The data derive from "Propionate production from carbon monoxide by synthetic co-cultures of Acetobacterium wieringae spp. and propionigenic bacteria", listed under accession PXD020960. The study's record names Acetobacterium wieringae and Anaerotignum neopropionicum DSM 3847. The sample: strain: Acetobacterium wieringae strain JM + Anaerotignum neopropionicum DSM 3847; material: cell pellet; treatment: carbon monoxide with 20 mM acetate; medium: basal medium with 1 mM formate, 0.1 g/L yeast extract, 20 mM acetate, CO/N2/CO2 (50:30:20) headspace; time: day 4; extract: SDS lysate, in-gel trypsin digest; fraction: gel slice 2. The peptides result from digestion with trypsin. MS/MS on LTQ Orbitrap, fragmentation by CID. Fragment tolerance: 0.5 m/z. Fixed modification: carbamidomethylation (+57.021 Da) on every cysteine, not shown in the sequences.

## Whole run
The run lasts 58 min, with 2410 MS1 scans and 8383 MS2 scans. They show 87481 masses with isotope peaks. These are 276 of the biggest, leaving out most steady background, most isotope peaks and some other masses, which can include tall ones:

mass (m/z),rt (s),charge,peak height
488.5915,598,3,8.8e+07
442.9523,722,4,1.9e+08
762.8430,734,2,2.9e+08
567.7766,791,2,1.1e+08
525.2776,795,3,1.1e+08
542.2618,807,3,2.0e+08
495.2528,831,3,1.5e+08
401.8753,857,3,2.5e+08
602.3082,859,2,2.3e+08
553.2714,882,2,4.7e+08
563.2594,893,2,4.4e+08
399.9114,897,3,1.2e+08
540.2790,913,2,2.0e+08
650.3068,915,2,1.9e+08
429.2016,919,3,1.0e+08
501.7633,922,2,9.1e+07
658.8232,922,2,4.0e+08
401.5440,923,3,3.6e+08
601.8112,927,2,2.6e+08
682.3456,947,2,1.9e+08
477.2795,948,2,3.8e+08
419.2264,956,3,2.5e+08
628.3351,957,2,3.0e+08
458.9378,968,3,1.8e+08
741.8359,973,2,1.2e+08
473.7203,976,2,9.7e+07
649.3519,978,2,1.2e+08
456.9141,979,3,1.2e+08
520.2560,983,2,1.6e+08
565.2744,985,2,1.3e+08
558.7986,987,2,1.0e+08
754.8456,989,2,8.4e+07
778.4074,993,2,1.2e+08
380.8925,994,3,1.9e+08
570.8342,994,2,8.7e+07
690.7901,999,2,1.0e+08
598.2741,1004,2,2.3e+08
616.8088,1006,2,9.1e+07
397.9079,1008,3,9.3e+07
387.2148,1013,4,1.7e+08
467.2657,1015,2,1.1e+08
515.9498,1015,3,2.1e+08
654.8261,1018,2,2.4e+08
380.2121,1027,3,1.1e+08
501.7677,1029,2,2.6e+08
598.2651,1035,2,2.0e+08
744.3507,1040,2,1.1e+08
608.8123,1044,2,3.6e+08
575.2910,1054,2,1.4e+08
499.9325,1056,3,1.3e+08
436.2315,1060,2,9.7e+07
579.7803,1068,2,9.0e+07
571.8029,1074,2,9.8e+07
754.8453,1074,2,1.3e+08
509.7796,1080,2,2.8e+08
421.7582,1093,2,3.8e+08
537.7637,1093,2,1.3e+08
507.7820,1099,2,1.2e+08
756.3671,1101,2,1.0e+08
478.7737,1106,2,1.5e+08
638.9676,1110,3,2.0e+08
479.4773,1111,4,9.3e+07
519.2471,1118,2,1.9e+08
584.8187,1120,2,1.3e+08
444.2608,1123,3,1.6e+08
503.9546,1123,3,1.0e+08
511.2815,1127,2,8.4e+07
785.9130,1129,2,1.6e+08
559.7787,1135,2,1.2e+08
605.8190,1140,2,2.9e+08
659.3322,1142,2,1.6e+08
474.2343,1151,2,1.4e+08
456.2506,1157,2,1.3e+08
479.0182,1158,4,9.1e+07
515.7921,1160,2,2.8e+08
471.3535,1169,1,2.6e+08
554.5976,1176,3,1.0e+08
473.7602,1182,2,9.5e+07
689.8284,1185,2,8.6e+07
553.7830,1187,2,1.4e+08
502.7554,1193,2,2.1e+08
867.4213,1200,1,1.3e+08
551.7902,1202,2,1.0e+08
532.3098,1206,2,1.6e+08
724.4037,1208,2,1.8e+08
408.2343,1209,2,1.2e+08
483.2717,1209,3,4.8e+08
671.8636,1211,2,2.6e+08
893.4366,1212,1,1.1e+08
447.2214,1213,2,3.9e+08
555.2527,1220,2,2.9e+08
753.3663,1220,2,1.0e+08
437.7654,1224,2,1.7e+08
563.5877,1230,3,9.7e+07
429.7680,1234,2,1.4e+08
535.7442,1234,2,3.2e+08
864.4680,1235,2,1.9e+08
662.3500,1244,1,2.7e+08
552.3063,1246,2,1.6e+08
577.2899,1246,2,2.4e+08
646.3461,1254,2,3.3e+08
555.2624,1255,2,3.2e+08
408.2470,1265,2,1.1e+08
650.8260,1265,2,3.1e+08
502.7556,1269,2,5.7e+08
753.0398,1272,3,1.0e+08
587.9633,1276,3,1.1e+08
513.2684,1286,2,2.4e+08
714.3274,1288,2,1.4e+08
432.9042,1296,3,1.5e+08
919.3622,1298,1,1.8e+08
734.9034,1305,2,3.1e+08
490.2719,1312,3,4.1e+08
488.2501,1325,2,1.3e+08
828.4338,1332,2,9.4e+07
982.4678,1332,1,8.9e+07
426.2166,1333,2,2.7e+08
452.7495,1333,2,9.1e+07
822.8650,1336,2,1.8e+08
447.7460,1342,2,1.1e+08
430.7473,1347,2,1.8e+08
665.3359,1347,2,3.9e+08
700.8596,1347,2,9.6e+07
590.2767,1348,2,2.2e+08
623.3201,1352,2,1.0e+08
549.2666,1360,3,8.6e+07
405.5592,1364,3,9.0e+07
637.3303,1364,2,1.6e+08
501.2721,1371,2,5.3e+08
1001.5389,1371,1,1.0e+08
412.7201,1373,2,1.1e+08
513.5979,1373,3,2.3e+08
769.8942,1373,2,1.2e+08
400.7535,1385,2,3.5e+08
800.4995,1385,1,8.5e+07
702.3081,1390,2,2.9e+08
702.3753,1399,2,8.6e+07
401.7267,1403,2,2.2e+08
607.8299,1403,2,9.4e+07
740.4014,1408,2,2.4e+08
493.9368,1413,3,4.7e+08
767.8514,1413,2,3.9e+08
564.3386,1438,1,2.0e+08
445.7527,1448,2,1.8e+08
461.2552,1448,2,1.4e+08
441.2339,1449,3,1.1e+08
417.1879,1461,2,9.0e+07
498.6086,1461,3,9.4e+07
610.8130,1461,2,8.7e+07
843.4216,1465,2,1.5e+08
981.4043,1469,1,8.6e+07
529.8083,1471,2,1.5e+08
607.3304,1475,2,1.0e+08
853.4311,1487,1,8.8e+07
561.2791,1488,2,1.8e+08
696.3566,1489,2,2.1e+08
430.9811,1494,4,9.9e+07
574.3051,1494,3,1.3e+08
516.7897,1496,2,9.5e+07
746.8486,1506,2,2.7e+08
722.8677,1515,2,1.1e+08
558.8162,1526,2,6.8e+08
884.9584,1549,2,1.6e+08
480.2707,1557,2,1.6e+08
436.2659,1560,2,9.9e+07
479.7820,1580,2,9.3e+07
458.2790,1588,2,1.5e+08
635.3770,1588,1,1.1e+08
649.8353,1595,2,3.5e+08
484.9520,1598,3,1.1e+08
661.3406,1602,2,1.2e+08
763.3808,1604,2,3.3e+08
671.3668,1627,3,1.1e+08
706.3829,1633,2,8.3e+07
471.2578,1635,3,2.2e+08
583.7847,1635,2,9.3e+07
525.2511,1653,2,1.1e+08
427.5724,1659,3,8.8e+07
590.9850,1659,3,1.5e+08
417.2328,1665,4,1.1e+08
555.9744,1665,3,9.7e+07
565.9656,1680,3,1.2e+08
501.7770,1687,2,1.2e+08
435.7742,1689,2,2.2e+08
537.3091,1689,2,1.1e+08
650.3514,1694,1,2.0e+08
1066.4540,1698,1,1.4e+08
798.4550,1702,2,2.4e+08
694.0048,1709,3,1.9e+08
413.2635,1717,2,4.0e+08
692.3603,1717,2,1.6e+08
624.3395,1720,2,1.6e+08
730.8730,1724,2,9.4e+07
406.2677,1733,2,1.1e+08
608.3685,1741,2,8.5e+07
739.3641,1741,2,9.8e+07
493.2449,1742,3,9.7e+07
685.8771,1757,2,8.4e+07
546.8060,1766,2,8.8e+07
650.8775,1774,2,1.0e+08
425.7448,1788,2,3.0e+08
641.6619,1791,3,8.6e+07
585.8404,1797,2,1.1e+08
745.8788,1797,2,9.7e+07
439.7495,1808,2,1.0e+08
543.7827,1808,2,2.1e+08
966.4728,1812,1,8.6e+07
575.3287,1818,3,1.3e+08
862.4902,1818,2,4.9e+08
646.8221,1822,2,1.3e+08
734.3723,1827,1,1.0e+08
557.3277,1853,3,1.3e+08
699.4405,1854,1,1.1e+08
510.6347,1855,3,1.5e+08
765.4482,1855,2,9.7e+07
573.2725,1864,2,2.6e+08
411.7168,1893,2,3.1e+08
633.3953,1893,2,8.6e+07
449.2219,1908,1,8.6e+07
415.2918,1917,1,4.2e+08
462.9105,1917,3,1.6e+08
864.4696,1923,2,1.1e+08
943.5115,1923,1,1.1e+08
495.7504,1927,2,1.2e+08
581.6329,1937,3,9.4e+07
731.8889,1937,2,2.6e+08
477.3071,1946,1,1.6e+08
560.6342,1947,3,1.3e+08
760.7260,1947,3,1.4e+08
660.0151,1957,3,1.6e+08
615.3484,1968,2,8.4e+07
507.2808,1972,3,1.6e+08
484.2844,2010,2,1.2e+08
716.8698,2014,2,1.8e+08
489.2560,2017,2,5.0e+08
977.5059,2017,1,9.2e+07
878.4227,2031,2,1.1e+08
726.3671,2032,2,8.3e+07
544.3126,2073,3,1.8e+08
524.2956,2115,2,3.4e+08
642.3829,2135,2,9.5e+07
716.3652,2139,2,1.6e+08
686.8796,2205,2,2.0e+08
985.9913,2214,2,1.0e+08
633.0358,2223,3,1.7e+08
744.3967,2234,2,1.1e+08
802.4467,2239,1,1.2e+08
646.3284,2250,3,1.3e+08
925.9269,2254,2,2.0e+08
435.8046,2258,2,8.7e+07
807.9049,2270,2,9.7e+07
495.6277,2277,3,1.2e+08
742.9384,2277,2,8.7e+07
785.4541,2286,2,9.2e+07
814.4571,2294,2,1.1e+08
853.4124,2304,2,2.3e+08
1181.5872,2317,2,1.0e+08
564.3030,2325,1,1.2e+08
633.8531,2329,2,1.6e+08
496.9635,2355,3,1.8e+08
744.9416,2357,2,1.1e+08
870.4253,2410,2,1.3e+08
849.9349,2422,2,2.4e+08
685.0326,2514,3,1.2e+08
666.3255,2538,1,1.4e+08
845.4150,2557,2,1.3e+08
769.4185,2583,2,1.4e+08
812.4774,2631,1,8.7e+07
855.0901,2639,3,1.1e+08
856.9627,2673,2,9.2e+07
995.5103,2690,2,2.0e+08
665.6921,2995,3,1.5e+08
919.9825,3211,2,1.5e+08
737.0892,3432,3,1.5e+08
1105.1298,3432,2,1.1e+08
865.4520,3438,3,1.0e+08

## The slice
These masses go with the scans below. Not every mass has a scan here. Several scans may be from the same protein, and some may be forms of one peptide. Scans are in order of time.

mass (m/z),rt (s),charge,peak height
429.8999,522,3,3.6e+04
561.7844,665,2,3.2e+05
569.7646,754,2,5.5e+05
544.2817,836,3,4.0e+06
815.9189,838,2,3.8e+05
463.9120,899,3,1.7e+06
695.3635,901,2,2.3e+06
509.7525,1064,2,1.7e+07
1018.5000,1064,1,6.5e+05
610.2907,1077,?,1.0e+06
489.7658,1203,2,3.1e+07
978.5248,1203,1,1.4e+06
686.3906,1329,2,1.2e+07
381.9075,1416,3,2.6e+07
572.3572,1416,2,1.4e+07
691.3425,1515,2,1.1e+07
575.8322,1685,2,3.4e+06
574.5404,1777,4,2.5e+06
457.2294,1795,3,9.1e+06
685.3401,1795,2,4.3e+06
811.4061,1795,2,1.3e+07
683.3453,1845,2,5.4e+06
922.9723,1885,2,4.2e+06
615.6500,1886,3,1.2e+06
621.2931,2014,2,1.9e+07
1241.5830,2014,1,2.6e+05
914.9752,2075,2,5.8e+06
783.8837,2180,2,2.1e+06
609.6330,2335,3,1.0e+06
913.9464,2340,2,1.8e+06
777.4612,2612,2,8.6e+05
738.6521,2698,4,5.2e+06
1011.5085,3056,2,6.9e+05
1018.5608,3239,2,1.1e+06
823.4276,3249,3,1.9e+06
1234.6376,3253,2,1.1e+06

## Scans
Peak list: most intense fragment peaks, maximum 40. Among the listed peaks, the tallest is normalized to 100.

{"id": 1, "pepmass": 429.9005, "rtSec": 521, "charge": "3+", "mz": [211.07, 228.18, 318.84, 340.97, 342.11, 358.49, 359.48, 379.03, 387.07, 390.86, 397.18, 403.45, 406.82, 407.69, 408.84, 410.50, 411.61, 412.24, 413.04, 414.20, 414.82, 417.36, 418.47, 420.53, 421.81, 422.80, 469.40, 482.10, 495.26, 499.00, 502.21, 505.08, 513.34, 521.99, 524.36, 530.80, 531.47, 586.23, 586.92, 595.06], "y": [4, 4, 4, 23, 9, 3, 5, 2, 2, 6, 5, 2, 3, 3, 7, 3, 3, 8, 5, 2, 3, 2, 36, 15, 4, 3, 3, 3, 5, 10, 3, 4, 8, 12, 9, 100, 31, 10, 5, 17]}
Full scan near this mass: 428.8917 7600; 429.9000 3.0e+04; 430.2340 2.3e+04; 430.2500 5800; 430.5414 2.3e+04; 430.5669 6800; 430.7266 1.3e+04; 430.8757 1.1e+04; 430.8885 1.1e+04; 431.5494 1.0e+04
Best hit: VQAM[Oxidation]QNSPIRK
Est. probability: 0.90
From: Aminotransferase (CLNEO_23410, A0A136WD18, Anaerotignum neopropionicum)
Explained peaks: 513.34 (y4), 530.80 (y9++), 595.06 (y10++), 228.18 (b2), 521.99 (y9-H2O++)

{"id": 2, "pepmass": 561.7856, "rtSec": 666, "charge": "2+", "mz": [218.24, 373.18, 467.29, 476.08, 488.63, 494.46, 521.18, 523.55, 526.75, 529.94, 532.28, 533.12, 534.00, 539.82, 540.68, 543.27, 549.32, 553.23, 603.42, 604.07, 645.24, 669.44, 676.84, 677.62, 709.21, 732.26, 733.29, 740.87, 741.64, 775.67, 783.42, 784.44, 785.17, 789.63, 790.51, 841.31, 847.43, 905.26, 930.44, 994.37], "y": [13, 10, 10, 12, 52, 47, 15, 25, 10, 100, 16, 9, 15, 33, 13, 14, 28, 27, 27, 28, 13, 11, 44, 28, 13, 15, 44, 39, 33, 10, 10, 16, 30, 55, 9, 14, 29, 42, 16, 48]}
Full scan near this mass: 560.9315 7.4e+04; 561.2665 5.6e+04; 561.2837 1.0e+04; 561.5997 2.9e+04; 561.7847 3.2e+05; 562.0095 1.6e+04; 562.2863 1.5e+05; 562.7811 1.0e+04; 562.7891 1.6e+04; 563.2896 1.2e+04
Best hit: KFNPM[Oxidation]AAEAK
Est. probability: 0.90
From: Aminotransferase (CLNEO_23410, A0A136WD18, Anaerotignum neopropionicum)
Explained peaks: 218.24 (y2), 733.29 (y7), 847.43 (y8), 994.37 (y9), 905.26 (b8), 373.18 (b3-NH3), 488.63 (b9++ or y9-H2O++)

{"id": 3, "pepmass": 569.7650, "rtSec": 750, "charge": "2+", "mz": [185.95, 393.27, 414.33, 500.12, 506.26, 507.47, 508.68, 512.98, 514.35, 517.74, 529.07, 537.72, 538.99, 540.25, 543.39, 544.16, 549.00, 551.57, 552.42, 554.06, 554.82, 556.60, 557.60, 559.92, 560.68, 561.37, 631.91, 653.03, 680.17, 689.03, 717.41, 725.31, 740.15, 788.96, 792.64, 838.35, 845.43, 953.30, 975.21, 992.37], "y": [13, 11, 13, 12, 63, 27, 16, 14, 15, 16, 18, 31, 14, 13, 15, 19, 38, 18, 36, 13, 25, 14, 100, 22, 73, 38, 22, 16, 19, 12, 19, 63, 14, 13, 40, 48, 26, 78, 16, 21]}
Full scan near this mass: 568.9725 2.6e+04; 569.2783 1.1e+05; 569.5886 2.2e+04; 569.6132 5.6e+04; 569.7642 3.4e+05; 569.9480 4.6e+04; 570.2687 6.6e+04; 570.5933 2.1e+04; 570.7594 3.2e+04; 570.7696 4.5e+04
Best hit: NADLM[Oxidation]ANVM[Oxidation]K
Est. probability: 0.99
From: Aminotransferase (CLNEO_23410, A0A136WD18, Anaerotignum neopropionicum)
Explained peaks: 393.27 (y3), 725.31 (y6), 838.35 (y7), 953.30 (y8), 512.98 (y9++), 185.95 (b2), 414.33 (b4), 845.43 (b8), 992.37 (b9), 544.16 (b5-NH3), 560.68 (p-H2O++)

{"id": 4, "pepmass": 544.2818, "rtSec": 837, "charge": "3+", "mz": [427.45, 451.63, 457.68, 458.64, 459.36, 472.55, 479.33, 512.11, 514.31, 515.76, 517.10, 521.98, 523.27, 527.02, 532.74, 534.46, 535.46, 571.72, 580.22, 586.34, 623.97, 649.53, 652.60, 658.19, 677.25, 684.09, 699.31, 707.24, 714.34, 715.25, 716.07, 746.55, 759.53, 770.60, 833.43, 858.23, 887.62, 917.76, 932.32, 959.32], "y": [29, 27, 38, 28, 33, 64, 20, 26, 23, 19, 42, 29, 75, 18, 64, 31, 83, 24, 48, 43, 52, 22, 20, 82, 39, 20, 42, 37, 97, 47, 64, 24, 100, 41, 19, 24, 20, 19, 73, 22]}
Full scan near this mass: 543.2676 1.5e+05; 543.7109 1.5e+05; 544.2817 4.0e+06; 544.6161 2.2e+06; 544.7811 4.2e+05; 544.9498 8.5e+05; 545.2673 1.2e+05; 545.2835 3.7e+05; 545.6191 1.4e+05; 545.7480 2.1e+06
Best hit: LSDRVQAM[Oxidation]QNSPIR
Est. probability: 0.99
From: Aminotransferase (CLNEO_23410, A0A136WD18, Anaerotignum neopropionicum)
Explained peaks: 586.34 (y5), 714.34 (y6), 932.32 (y8), 658.19 (y11++), 716.07 (y12++), 759.53 (y13++), 699.31 (b6), 770.60 (b7), 459.36 (b8++), 523.27 (b9++), 623.97 (b11++), 521.98 (y9-H2O++), 649.53 (y11-H2O++), 514.31 (b9-H2O++), 580.22 (y10++ or b10++), 715.25 (y6 isotope)

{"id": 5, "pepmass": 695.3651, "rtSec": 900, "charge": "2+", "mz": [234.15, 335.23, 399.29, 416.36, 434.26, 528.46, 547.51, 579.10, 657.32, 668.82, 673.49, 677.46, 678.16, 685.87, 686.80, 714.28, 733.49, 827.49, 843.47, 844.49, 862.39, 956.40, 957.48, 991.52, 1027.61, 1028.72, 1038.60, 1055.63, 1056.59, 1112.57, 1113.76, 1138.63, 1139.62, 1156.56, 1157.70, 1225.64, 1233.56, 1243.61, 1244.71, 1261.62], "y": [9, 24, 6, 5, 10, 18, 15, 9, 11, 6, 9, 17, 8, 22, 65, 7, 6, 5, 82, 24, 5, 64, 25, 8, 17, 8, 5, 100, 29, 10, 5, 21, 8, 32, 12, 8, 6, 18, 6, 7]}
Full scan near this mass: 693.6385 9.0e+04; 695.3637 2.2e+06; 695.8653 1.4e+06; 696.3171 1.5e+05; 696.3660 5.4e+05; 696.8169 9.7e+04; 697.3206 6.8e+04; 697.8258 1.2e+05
Best hit: RLEEEGEIVTSK
Est. probability: 0.99
From: Flagellar motor switch protein FliG (fliG, A0A5D0WPF3)
Explained peaks: 234.15 (y2), 335.23 (y3), 434.26 (y4), 547.51 (y5), 733.49 (y7), 862.39 (y8), 991.52 (y9), 1233.56 (y11), 399.29 (b3), 657.32 (b5), 714.28 (b6), 843.47 (b7), 956.40 (b8), 1055.63 (b9), 1156.56 (b10), 1243.61 (b11), 416.36 (y4-H2O), 1038.60 (b9-NH3), 1138.63 (b10-H2O), 1225.64 (b11-H2O), 1027.61 (a9), 528.46 (b9++ or b4), 686.80 (p-H2O++), 957.48 (b8 isotope), 1056.59 (b9 isotope), 1157.70 (b10 isotope), 1244.71 (b11 isotope)

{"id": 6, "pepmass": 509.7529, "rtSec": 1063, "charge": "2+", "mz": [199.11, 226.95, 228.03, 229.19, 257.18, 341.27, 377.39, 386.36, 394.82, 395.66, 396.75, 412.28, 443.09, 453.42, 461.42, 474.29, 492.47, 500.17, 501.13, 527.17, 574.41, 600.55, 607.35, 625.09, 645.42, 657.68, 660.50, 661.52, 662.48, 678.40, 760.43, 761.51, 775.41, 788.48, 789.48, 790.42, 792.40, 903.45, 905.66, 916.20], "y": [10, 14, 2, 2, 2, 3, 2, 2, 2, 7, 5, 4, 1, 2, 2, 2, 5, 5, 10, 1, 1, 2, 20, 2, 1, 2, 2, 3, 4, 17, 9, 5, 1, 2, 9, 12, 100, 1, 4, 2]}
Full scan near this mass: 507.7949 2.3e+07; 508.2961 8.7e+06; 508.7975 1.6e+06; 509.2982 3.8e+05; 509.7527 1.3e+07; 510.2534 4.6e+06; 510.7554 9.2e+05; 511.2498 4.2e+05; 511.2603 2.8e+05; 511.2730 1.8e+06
Best hit: ILNADDMAR
Est. probability: 0.99
From: Aminotransferase (CLNEO_23410, A0A136WD18, Anaerotignum neopropionicum)
Explained peaks: 377.39 (y3), 492.47 (y4), 607.35 (y5), 678.40 (y6), 792.40 (y7), 905.66 (y8), 453.42 (y8++), 341.27 (b3), 412.28 (b4), 229.19 (y2-NH3), 474.29 (y4-H2O), 199.11 (a2), 501.13 (p-H2O++)

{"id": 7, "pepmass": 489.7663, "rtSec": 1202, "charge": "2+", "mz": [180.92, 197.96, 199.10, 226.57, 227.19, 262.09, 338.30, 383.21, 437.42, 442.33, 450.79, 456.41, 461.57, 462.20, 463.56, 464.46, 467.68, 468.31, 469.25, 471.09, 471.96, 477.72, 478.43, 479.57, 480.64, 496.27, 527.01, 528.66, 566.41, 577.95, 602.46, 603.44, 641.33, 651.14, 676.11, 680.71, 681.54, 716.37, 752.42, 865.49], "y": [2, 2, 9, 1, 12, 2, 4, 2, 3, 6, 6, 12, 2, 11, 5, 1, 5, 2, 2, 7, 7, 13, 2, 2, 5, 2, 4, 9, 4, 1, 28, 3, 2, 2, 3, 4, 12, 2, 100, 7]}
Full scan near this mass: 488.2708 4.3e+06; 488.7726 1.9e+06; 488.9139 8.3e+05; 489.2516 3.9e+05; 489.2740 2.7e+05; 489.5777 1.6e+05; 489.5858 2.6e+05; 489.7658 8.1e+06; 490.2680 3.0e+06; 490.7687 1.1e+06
Best hit: ILADEVYR
Est. probability: 0.99
From: Aminotransferase (CLNEO_23410, A0A136WD18, Anaerotignum neopropionicum)
Explained peaks: 338.30 (y2), 437.42 (y3), 566.41 (y4), 681.54 (y5), 752.42 (y6), 865.49 (y7), 227.19 (b2), 199.10 (a2)

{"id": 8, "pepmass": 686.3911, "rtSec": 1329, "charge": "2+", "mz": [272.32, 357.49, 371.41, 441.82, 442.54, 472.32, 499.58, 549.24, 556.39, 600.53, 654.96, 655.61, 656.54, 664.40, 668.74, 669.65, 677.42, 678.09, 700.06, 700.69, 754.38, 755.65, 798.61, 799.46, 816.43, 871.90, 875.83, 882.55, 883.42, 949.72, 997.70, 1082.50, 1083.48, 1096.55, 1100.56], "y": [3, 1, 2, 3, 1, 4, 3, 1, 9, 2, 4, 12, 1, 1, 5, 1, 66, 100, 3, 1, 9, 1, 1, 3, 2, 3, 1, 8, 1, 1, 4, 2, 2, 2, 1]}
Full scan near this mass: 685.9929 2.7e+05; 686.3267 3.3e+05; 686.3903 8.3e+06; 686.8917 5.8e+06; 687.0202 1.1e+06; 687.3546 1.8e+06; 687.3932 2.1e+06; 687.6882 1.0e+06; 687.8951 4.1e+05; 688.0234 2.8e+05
Best hit: unidentified

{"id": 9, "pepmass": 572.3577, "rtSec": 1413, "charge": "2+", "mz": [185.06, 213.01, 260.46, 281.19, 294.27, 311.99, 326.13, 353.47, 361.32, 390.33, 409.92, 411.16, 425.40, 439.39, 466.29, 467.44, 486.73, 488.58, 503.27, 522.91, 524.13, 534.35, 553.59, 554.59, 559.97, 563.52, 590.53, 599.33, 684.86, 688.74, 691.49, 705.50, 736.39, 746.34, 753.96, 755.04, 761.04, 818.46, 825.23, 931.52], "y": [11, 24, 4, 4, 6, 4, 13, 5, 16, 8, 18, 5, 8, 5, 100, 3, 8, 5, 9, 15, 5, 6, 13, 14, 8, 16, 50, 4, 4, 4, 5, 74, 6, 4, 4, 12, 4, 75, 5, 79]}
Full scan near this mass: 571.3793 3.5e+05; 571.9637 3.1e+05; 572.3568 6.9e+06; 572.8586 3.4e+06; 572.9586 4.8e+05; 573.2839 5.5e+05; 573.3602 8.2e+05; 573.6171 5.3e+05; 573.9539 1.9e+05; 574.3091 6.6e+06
Best hit: VIIIDSISKR
Est. probability: 0.98
From: Aminotransferase (CLNEO_23410, A0A136WD18, Anaerotignum neopropionicum)
Explained peaks: 390.33 (y3), 503.27 (y4), 590.53 (y5), 705.50 (y6), 353.47 (y6++), 818.46 (y7), 409.92 (y7++), 931.52 (y8), 466.29 (y8++), 522.91 (y9++), 213.01 (b2), 326.13 (b3), 439.39 (b4), 554.59 (b5), 736.39 (b7-H2O), 185.06 (a2), 563.52 (p-H2O++)

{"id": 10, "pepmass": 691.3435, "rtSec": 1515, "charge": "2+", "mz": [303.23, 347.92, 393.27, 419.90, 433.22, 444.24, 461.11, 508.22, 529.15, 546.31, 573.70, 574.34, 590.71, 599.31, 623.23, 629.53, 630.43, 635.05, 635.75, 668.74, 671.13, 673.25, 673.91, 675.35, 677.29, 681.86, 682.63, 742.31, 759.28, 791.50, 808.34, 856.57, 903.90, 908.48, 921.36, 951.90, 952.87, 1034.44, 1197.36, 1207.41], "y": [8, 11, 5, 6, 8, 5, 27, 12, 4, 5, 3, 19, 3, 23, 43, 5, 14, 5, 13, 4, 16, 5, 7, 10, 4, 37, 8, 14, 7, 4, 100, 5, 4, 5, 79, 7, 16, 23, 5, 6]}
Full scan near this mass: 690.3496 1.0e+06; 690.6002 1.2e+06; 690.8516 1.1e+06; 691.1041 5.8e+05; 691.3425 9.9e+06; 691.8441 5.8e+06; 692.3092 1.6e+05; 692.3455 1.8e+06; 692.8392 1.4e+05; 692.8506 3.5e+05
Best hit: IAYILNADDM[Oxidation]AR
Est. probability: 0.99
From: Aminotransferase (CLNEO_23410, A0A136WD18, Anaerotignum neopropionicum)
Explained peaks: 393.27 (y3), 508.22 (y4), 623.23 (y5), 808.34 (y7), 921.36 (y8), 1034.44 (y9), 1197.36 (y10), 599.31 (y10++), 635.05 (y11++), 461.11 (b4), 574.34 (b5), 759.28 (b7), 1207.41 (b11), 677.29 (y6-NH3), 444.24 (b4-NH3), 671.13 (b6-NH3), 742.31 (b7-NH3), 856.57 (b8-H2O), 433.22 (a4), 546.31 (a5), 347.92 (b3 or y6++), 681.86 (p-H2O++)

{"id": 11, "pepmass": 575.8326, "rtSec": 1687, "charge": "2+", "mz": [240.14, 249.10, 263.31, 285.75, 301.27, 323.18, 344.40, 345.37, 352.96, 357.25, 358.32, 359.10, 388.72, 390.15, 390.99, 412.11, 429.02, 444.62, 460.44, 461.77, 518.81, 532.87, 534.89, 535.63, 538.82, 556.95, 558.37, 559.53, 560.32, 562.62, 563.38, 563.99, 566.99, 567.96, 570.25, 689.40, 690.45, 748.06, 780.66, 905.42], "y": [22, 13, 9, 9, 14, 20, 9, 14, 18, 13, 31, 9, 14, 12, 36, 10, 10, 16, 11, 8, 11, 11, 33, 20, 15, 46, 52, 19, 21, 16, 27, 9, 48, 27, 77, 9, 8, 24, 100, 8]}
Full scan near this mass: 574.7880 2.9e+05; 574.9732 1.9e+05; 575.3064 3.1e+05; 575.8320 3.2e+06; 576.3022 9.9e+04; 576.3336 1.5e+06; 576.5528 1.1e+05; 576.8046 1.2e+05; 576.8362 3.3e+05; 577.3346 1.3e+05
Best hit: unknown

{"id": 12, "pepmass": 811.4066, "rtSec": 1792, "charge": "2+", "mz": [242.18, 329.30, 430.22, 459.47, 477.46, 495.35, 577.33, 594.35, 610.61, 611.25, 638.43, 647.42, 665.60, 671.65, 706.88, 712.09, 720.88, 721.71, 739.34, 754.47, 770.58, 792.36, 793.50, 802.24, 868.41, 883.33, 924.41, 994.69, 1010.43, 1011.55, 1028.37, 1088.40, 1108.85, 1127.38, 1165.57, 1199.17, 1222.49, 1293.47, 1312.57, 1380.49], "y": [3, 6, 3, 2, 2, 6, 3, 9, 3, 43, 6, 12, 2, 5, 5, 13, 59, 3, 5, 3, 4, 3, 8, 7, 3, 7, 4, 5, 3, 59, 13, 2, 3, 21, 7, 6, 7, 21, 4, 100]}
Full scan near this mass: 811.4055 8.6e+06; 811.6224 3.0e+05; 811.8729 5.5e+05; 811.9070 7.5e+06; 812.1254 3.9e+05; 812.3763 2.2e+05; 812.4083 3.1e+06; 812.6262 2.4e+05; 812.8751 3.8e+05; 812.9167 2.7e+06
Best hit: KIPGVVCEQPGGAFY
Est. probability: 0.99
From: Aminotransferase (CLNEO_23410, A0A136WD18, Anaerotignum neopropionicum)
Explained peaks: 329.30 (y2), 611.25 (y6), 739.34 (y7), 868.41 (y8), 1028.37 (y9), 1127.38 (y10), 1380.49 (y13), 242.18 (b2), 495.35 (b5), 594.35 (b6), 754.47 (b7), 883.33 (b8), 1011.55 (b9), 1165.57 (b11), 1222.49 (b12), 1293.47 (b13), 647.42 (b13++), 720.88 (b14++), 1010.43 (y9-H2O), 477.46 (b5-H2O), 577.33 (b6-NH3), 712.09 (b14-H2O++)

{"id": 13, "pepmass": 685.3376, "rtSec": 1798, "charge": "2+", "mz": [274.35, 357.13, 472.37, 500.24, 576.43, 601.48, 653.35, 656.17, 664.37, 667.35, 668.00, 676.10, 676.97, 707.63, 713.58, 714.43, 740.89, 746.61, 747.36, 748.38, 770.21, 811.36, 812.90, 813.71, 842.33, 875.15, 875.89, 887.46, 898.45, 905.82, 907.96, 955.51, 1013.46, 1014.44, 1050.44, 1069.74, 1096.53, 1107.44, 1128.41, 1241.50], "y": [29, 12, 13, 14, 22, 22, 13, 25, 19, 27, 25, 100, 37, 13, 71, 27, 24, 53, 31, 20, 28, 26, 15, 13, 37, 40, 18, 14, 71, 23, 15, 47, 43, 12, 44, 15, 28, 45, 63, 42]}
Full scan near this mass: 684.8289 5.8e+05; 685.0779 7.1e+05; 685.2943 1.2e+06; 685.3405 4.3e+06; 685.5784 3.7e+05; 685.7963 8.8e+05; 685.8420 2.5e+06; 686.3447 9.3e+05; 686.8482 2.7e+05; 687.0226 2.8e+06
Best hit: KLDDSFFNEVR
Est. probability: 0.99
From: Aminotransferase (CLNEO_23410, A0A136WD18, Anaerotignum neopropionicum)
Explained peaks: 274.35 (y2), 664.37 (y5), 811.36 (y6), 898.45 (y7), 1013.46 (y8), 1128.41 (y9), 1241.50 (y10), 357.13 (b3), 472.37 (b4), 1096.53 (b9), 500.24 (y4-NH3), 676.10 (p-H2O++), 1014.44 (y8 isotope)

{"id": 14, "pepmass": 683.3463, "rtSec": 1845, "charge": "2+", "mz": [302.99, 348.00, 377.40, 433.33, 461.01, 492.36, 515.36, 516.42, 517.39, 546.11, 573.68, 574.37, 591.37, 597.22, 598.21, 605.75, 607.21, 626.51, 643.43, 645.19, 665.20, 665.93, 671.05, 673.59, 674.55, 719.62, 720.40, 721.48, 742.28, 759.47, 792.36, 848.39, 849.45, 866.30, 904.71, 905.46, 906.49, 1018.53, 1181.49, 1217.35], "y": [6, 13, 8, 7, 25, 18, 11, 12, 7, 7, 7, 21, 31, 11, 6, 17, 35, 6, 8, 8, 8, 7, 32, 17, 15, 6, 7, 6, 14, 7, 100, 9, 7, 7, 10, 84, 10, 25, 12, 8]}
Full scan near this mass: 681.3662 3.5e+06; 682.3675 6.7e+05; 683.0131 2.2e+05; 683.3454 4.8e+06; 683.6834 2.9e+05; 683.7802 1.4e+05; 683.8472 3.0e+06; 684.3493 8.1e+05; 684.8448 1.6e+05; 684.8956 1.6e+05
Compared with scan 10, this peptide measures about 15.99 Da lighter. Shared peaks include scan 10's b4, b5 and b7. Moved by the same mass: that scan's y3 to 377.40, y4 to 492.36, y5 to 607.21, y7 to 792.36, y8 to 905.46.
Best hit: IAYILNADDMAR
Est. probability: 0.99
From: Aminotransferase (CLNEO_23410, A0A136WD18, Anaerotignum neopropionicum)
Explained peaks: 377.40 (y3), 492.36 (y4), 607.21 (y5), 792.36 (y7), 905.46 (y8), 1018.53 (y9), 1181.49 (y10), 591.37 (y10++), 348.00 (b3), 461.01 (b4), 574.37 (b5), 759.47 (b7), 433.33 (a4), 906.49 (y8 isotope)

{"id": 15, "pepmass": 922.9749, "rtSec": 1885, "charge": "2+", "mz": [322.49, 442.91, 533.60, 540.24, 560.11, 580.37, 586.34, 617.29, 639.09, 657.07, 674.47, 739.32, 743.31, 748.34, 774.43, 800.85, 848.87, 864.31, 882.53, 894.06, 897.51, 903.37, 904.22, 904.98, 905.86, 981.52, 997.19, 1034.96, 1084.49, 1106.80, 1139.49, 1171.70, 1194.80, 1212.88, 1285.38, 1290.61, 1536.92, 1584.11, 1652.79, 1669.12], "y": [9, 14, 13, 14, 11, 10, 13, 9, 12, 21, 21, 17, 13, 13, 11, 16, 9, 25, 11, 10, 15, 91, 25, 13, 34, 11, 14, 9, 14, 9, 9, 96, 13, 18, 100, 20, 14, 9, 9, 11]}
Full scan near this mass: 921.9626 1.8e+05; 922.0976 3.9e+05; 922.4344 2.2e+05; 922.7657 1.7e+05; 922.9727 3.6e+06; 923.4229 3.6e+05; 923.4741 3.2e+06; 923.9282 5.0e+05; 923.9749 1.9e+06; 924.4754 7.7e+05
Best hit: M[Oxidation]ISIVNPGNPTGCILSR
Est. probability: 0.90
From: Aminotransferase (CLNEO_23410, A0A136WD18, Anaerotignum neopropionicum)
Explained peaks: 903.37 (y8), 1171.70 (y11), 586.34 (y11++), 1285.38 (y12), 560.11 (b5), 674.47 (b6), 1652.79 (b16-H2O), 743.31 (a7), 904.22 (y8 isotope)

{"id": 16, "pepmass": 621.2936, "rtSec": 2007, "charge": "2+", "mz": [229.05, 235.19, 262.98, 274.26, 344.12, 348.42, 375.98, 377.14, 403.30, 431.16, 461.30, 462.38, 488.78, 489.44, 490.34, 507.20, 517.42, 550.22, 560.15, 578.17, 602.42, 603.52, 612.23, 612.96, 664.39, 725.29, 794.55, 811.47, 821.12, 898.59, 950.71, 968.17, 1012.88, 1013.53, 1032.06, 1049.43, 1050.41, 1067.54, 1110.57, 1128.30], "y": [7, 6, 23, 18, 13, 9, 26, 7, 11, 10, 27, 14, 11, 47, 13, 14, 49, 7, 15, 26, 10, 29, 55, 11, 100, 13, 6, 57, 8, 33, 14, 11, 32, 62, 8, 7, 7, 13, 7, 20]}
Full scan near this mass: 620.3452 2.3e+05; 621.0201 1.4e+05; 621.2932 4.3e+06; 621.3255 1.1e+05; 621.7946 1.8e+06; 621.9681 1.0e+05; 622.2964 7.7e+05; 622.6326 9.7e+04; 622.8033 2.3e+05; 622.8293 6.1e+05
Compared with scan 13, the neutral mass is about 128.09 Da lighter. Recurring here: that scan's y2, y5, y6, y7, y8 and y9. Shifted by that mass: that scan's b3 to 229.05 (b2 here), b4 to 344.12 (b3 here).
Best hit: LDDSFFNEVR
Est. probability: 0.99
From: Aminotransferase (CLNEO_23410, A0A136WD18, Anaerotignum neopropionicum)
Explained peaks: 274.26 (y2), 403.30 (y3), 517.42 (y4), 664.39 (y5), 811.47 (y6), 898.59 (y7), 1013.53 (y8), 507.20 (y8++), 1128.30 (y9), 229.05 (b2), 344.12 (b3), 431.16 (b4), 578.17 (b5), 725.29 (b6), 1067.54 (b9), 794.55 (y6-NH3), 1110.57 (y9-H2O), 560.15 (b5-H2O), 1049.43 (b9-H2O), 550.22 (a5), 612.23 (p-H2O++)

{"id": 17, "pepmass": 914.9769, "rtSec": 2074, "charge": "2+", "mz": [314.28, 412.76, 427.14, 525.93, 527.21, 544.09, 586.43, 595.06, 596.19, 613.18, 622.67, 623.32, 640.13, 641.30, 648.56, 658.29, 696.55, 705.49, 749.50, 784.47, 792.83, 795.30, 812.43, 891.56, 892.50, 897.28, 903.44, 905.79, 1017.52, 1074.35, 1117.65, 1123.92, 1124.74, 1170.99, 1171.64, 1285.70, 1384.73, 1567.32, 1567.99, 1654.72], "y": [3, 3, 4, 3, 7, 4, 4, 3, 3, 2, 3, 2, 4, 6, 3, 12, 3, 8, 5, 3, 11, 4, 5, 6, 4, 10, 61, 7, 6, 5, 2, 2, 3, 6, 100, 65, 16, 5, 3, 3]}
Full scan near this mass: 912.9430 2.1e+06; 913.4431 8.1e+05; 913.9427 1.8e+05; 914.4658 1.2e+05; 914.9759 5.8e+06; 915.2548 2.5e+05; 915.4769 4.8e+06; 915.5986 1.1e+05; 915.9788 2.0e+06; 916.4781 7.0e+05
Compared with scan 15, the neutral mass is about 16.00 Da lighter. The peaks in common include scan 15's y8, y11, y11++ and y12. Moved by the same mass: that scan's b6 to 658.29.
Best hit: MISIVNPGNPTGCILSR
Est. probability: 0.99
From: Aminotransferase (CLNEO_23410, A0A136WD18, Anaerotignum neopropionicum)
Explained peaks: 648.56 (y5), 705.49 (y6), 903.44 (y8), 1017.52 (y9), 1074.35 (y10), 1171.64 (y11), 586.43 (y11++), 1285.70 (y12), 1384.73 (y13), 749.50 (y14++), 792.83 (y15++), 658.29 (b6), 812.43 (b8), 1124.74 (b11), 1654.72 (b16), 314.28 (b3-H2O), 427.14 (b4-H2O), 641.30 (b6-NH3), 795.30 (b8-NH3)

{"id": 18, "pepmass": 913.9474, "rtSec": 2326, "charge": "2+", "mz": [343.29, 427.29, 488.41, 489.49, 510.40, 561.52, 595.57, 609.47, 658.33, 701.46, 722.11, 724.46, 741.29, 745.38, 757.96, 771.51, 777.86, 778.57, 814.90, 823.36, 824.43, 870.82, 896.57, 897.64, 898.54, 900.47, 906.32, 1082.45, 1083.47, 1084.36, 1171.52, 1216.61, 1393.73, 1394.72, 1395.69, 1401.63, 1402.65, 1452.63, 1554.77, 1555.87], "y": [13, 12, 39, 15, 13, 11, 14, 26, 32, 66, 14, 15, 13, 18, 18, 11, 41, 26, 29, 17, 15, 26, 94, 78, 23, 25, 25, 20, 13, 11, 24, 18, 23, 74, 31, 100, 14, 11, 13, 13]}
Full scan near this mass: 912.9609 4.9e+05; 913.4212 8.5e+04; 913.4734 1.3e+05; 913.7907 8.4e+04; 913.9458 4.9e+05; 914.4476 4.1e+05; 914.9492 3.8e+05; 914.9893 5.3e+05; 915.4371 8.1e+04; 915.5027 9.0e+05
Best hit: LCCPTLEMVGATALYK
Est. probability: 0.90
From: Aminotransferase (CLNEO_23410, A0A136WD18, Anaerotignum neopropionicum)
Explained peaks: 595.57 (y5), 1082.45 (y10), 1393.73 (y13), 777.86 (y14++), 745.38 (b6), 1083.47 (y10 isotope)

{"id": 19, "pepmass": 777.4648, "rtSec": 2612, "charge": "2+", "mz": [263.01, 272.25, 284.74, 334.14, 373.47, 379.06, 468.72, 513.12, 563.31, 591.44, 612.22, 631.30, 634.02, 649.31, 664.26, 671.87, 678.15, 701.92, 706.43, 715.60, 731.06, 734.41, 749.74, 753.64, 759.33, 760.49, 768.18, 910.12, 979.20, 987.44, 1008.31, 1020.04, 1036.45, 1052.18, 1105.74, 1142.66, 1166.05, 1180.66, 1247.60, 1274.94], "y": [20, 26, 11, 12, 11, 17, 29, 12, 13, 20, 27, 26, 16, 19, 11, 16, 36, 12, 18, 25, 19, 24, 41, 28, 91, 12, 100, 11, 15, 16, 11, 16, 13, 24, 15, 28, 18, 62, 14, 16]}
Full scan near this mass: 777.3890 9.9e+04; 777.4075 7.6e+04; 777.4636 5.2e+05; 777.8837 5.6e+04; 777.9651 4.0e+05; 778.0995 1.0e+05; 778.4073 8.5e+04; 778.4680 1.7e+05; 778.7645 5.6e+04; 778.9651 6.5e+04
Best hit: unknown

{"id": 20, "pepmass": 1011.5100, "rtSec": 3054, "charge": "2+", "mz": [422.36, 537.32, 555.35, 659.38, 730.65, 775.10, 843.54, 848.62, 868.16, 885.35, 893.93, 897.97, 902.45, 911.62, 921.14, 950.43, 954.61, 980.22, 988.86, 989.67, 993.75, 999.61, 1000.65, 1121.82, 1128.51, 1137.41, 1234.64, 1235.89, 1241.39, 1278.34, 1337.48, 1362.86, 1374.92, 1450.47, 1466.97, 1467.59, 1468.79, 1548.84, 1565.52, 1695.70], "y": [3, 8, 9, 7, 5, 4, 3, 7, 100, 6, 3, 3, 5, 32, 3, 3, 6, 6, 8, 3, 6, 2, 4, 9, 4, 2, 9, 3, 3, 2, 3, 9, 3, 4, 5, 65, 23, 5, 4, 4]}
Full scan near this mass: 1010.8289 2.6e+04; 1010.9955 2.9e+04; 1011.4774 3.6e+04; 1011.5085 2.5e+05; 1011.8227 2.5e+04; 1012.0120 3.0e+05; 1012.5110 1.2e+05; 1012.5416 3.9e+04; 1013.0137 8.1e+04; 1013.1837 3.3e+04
Best hit: AESPGLPELQDSIIDYFK
Est. probability: 0.99
From: Aminotransferase (CLNEO_23410, A0A136WD18, Anaerotignum neopropionicum)
Explained peaks: 885.35 (y7), 1128.51 (y9), 1241.39 (y10), 1467.59 (y12), 868.16 (y15++), 911.62 (y16++), 555.35 (b6), 1137.41 (b11), 1337.48 (b13), 1565.52 (b15), 902.45 (y16-H2O++), 537.32 (b6-H2O), 1468.79 (y12 isotope)

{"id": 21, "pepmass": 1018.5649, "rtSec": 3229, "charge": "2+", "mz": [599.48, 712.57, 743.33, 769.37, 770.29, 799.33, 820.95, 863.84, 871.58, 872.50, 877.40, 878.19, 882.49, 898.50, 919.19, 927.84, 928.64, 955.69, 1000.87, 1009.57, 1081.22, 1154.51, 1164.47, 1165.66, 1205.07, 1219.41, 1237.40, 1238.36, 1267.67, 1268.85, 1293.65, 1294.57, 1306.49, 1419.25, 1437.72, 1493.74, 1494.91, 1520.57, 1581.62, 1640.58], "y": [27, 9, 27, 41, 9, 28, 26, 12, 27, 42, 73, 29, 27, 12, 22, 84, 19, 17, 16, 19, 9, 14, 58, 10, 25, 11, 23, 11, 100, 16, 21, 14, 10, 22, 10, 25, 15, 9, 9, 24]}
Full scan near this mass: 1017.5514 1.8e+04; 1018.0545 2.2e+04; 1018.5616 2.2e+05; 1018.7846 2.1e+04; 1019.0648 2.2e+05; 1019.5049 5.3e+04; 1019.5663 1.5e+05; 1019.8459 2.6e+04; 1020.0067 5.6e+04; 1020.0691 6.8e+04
Best hit: ETQFVLDTFGVSLPELIK
Est. probability: 0.70
Other contenders: something else (prob. 0.30)
From: inorganic diphosphatase (ACWI_28000, A0A1F2PFN0), if the peptide is right
Explained peaks: 599.48 (y5), 712.57 (y6), 799.33 (y7), 898.50 (y8), 955.69 (y9), 1237.40 (b11), 1437.72 (b13), 1306.49 (b12-H2O), 1009.57 (p-H2O++), 1238.36 (b11 isotope)

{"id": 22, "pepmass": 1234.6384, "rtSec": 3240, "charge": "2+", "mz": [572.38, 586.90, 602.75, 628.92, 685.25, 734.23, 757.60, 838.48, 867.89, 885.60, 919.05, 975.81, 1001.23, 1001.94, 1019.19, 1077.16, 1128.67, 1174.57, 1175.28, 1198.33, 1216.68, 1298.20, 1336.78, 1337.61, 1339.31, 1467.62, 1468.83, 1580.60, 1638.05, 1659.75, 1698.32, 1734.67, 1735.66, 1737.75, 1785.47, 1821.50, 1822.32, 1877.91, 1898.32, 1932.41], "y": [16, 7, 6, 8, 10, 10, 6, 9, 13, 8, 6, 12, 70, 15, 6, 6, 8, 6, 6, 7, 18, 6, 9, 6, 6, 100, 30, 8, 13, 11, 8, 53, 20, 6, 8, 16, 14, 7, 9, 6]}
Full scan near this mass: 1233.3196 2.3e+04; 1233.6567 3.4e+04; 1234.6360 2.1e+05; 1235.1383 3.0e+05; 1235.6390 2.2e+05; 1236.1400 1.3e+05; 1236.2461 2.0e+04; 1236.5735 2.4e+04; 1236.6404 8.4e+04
Against scan 20, the neutral mass is about 446.26 Da heavier. Recurring here: scan 20's y7, y12 and y15++. Shifted by that mass: that scan's b6 to 1001.23 (b10 here).
Best hit: VLAYAESPGLPELQDSIIDYFK
Est. probability: 0.99
From: Aminotransferase (CLNEO_23410, A0A136WD18, Anaerotignum neopropionicum)
Explained peaks: 572.38 (y4), 685.25 (y5), 885.60 (y7), 1467.62 (y12), 1580.60 (y13), 1638.05 (y14), 1734.67 (y15), 867.89 (y15++), 975.81 (y17++), 734.23 (b7), 1001.23 (b10), 1735.66 (y15 isotope)

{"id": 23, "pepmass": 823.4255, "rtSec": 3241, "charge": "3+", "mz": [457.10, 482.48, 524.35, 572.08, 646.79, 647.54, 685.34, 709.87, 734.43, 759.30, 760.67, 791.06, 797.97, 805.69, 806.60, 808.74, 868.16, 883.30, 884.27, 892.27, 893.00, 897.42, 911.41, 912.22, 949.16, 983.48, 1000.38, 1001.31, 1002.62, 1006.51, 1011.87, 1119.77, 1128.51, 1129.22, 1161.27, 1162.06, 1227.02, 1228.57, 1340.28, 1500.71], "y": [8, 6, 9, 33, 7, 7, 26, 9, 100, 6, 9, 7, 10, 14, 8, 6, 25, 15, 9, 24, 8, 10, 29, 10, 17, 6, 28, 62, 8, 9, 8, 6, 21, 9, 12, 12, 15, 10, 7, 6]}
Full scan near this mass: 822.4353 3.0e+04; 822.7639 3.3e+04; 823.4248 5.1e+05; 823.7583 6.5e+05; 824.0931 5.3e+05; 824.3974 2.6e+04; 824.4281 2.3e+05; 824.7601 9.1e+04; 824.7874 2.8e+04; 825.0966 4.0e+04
The same neutral mass as scan 22, at another charge and at about the same time. The peaks in common include scan 22's b10, y4, y5 and y15++.
Best hit: VLAYAESPGLPELQDSIIDYFK
Est. probability: 0.99
From: Aminotransferase (CLNEO_23410, A0A136WD18, Anaerotignum neopropionicum)
Explained peaks: 457.10 (y3), 572.08 (y4), 685.34 (y5), 1000.38 (y8), 734.43 (y12++), 791.06 (y13++), 868.16 (y15++), 911.41 (y16++), 1011.87 (y18++), 1001.31 (b10), 892.27 (b17++), 949.16 (b18++), 1006.51 (b19++), 1002.62 (y18-H2O++), 883.30 (b17-H2O++), 1128.51 (y9 or y20++)

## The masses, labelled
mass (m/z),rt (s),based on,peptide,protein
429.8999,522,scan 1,VQAM[Oxidation]QNSPIRK,Aminotransferase (A0A136WD18)
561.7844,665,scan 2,KFNPM[Oxidation]AAEAK,Aminotransferase (A0A136WD18)
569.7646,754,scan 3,NADLM[Oxidation]ANVM[Oxidation]K,Aminotransferase (A0A136WD18)
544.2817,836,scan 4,LSDRVQAM[Oxidation]QNSPIR,Aminotransferase (A0A136WD18)
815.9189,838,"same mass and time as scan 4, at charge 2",LSDRVQAM[Oxidation]QNSPIR,Aminotransferase (A0A136WD18)
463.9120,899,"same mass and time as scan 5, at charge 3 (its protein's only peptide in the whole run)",RLEEEGEIVTSK,fliG (rests on one peptide)
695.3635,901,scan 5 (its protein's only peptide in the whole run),RLEEEGEIVTSK,fliG (rests on one peptide)
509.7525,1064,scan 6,ILNADDMAR,Aminotransferase (A0A136WD18)
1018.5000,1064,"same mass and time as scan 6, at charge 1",ILNADDMAR,Aminotransferase (A0A136WD18)
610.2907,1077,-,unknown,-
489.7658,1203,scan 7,ILADEVYR,Aminotransferase (A0A136WD18)
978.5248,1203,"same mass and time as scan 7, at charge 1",ILADEVYR,Aminotransferase (A0A136WD18)
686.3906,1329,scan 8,unknown,-
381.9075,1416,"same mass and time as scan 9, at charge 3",VIIIDSISKR,Aminotransferase (A0A136WD18)
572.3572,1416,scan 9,VIIIDSISKR,Aminotransferase (A0A136WD18)
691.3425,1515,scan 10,IAYILNADDM[Oxidation]AR,Aminotransferase (A0A136WD18)
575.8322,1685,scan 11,unknown,-
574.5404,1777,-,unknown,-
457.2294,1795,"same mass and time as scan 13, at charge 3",KLDDSFFNEVR,Aminotransferase (A0A136WD18)
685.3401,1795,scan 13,KLDDSFFNEVR,Aminotransferase (A0A136WD18)
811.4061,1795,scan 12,KIPGVVCEQPGGAFY,Aminotransferase (A0A136WD18)
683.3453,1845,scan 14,IAYILNADDMAR,Aminotransferase (A0A136WD18)
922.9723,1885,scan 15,M[Oxidation]ISIVNPGNPTGCILSR,Aminotransferase (A0A136WD18)
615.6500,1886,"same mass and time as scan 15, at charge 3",M[Oxidation]ISIVNPGNPTGCILSR,Aminotransferase (A0A136WD18)
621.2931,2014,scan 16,LDDSFFNEVR,Aminotransferase (A0A136WD18)
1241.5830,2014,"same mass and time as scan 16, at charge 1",LDDSFFNEVR,Aminotransferase (A0A136WD18)
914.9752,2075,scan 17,MISIVNPGNPTGCILSR,Aminotransferase (A0A136WD18)
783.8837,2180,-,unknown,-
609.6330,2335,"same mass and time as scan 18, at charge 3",LCCPTLEMVGATALYK,Aminotransferase (A0A136WD18)
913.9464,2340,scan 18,LCCPTLEMVGATALYK,Aminotransferase (A0A136WD18)
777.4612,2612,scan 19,unknown,-
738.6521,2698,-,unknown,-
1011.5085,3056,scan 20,AESPGLPELQDSIIDYFK,Aminotransferase (A0A136WD18)
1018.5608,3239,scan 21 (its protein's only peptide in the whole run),ETQFVLDTFGVSLPELIK (uncertain),"inorganic diphosphatase (A0A1F2PFN0), if the peptide is right (rests on one peptide)"
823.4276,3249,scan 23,VLAYAESPGLPELQDSIIDYFK,Aminotransferase (A0A136WD18)
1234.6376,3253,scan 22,VLAYAESPGLPELQDSIIDYFK,Aminotransferase (A0A136WD18)

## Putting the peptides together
- Scans 1, 2, 3, 4, 6, 7, 9, 10, 12, 13, 14, 15, 16, 17, 18, 20, 22 and 23: 15 peptides of Aminotransferase (CLNEO_23410, A0A136WD18, Anaerotignum neopropionicum). These scans cover residues 3-26, 59-80, 165-181, 198-205, 227-236, 251-260, 266-291, 307-321 and 370-381 of its 399 residues.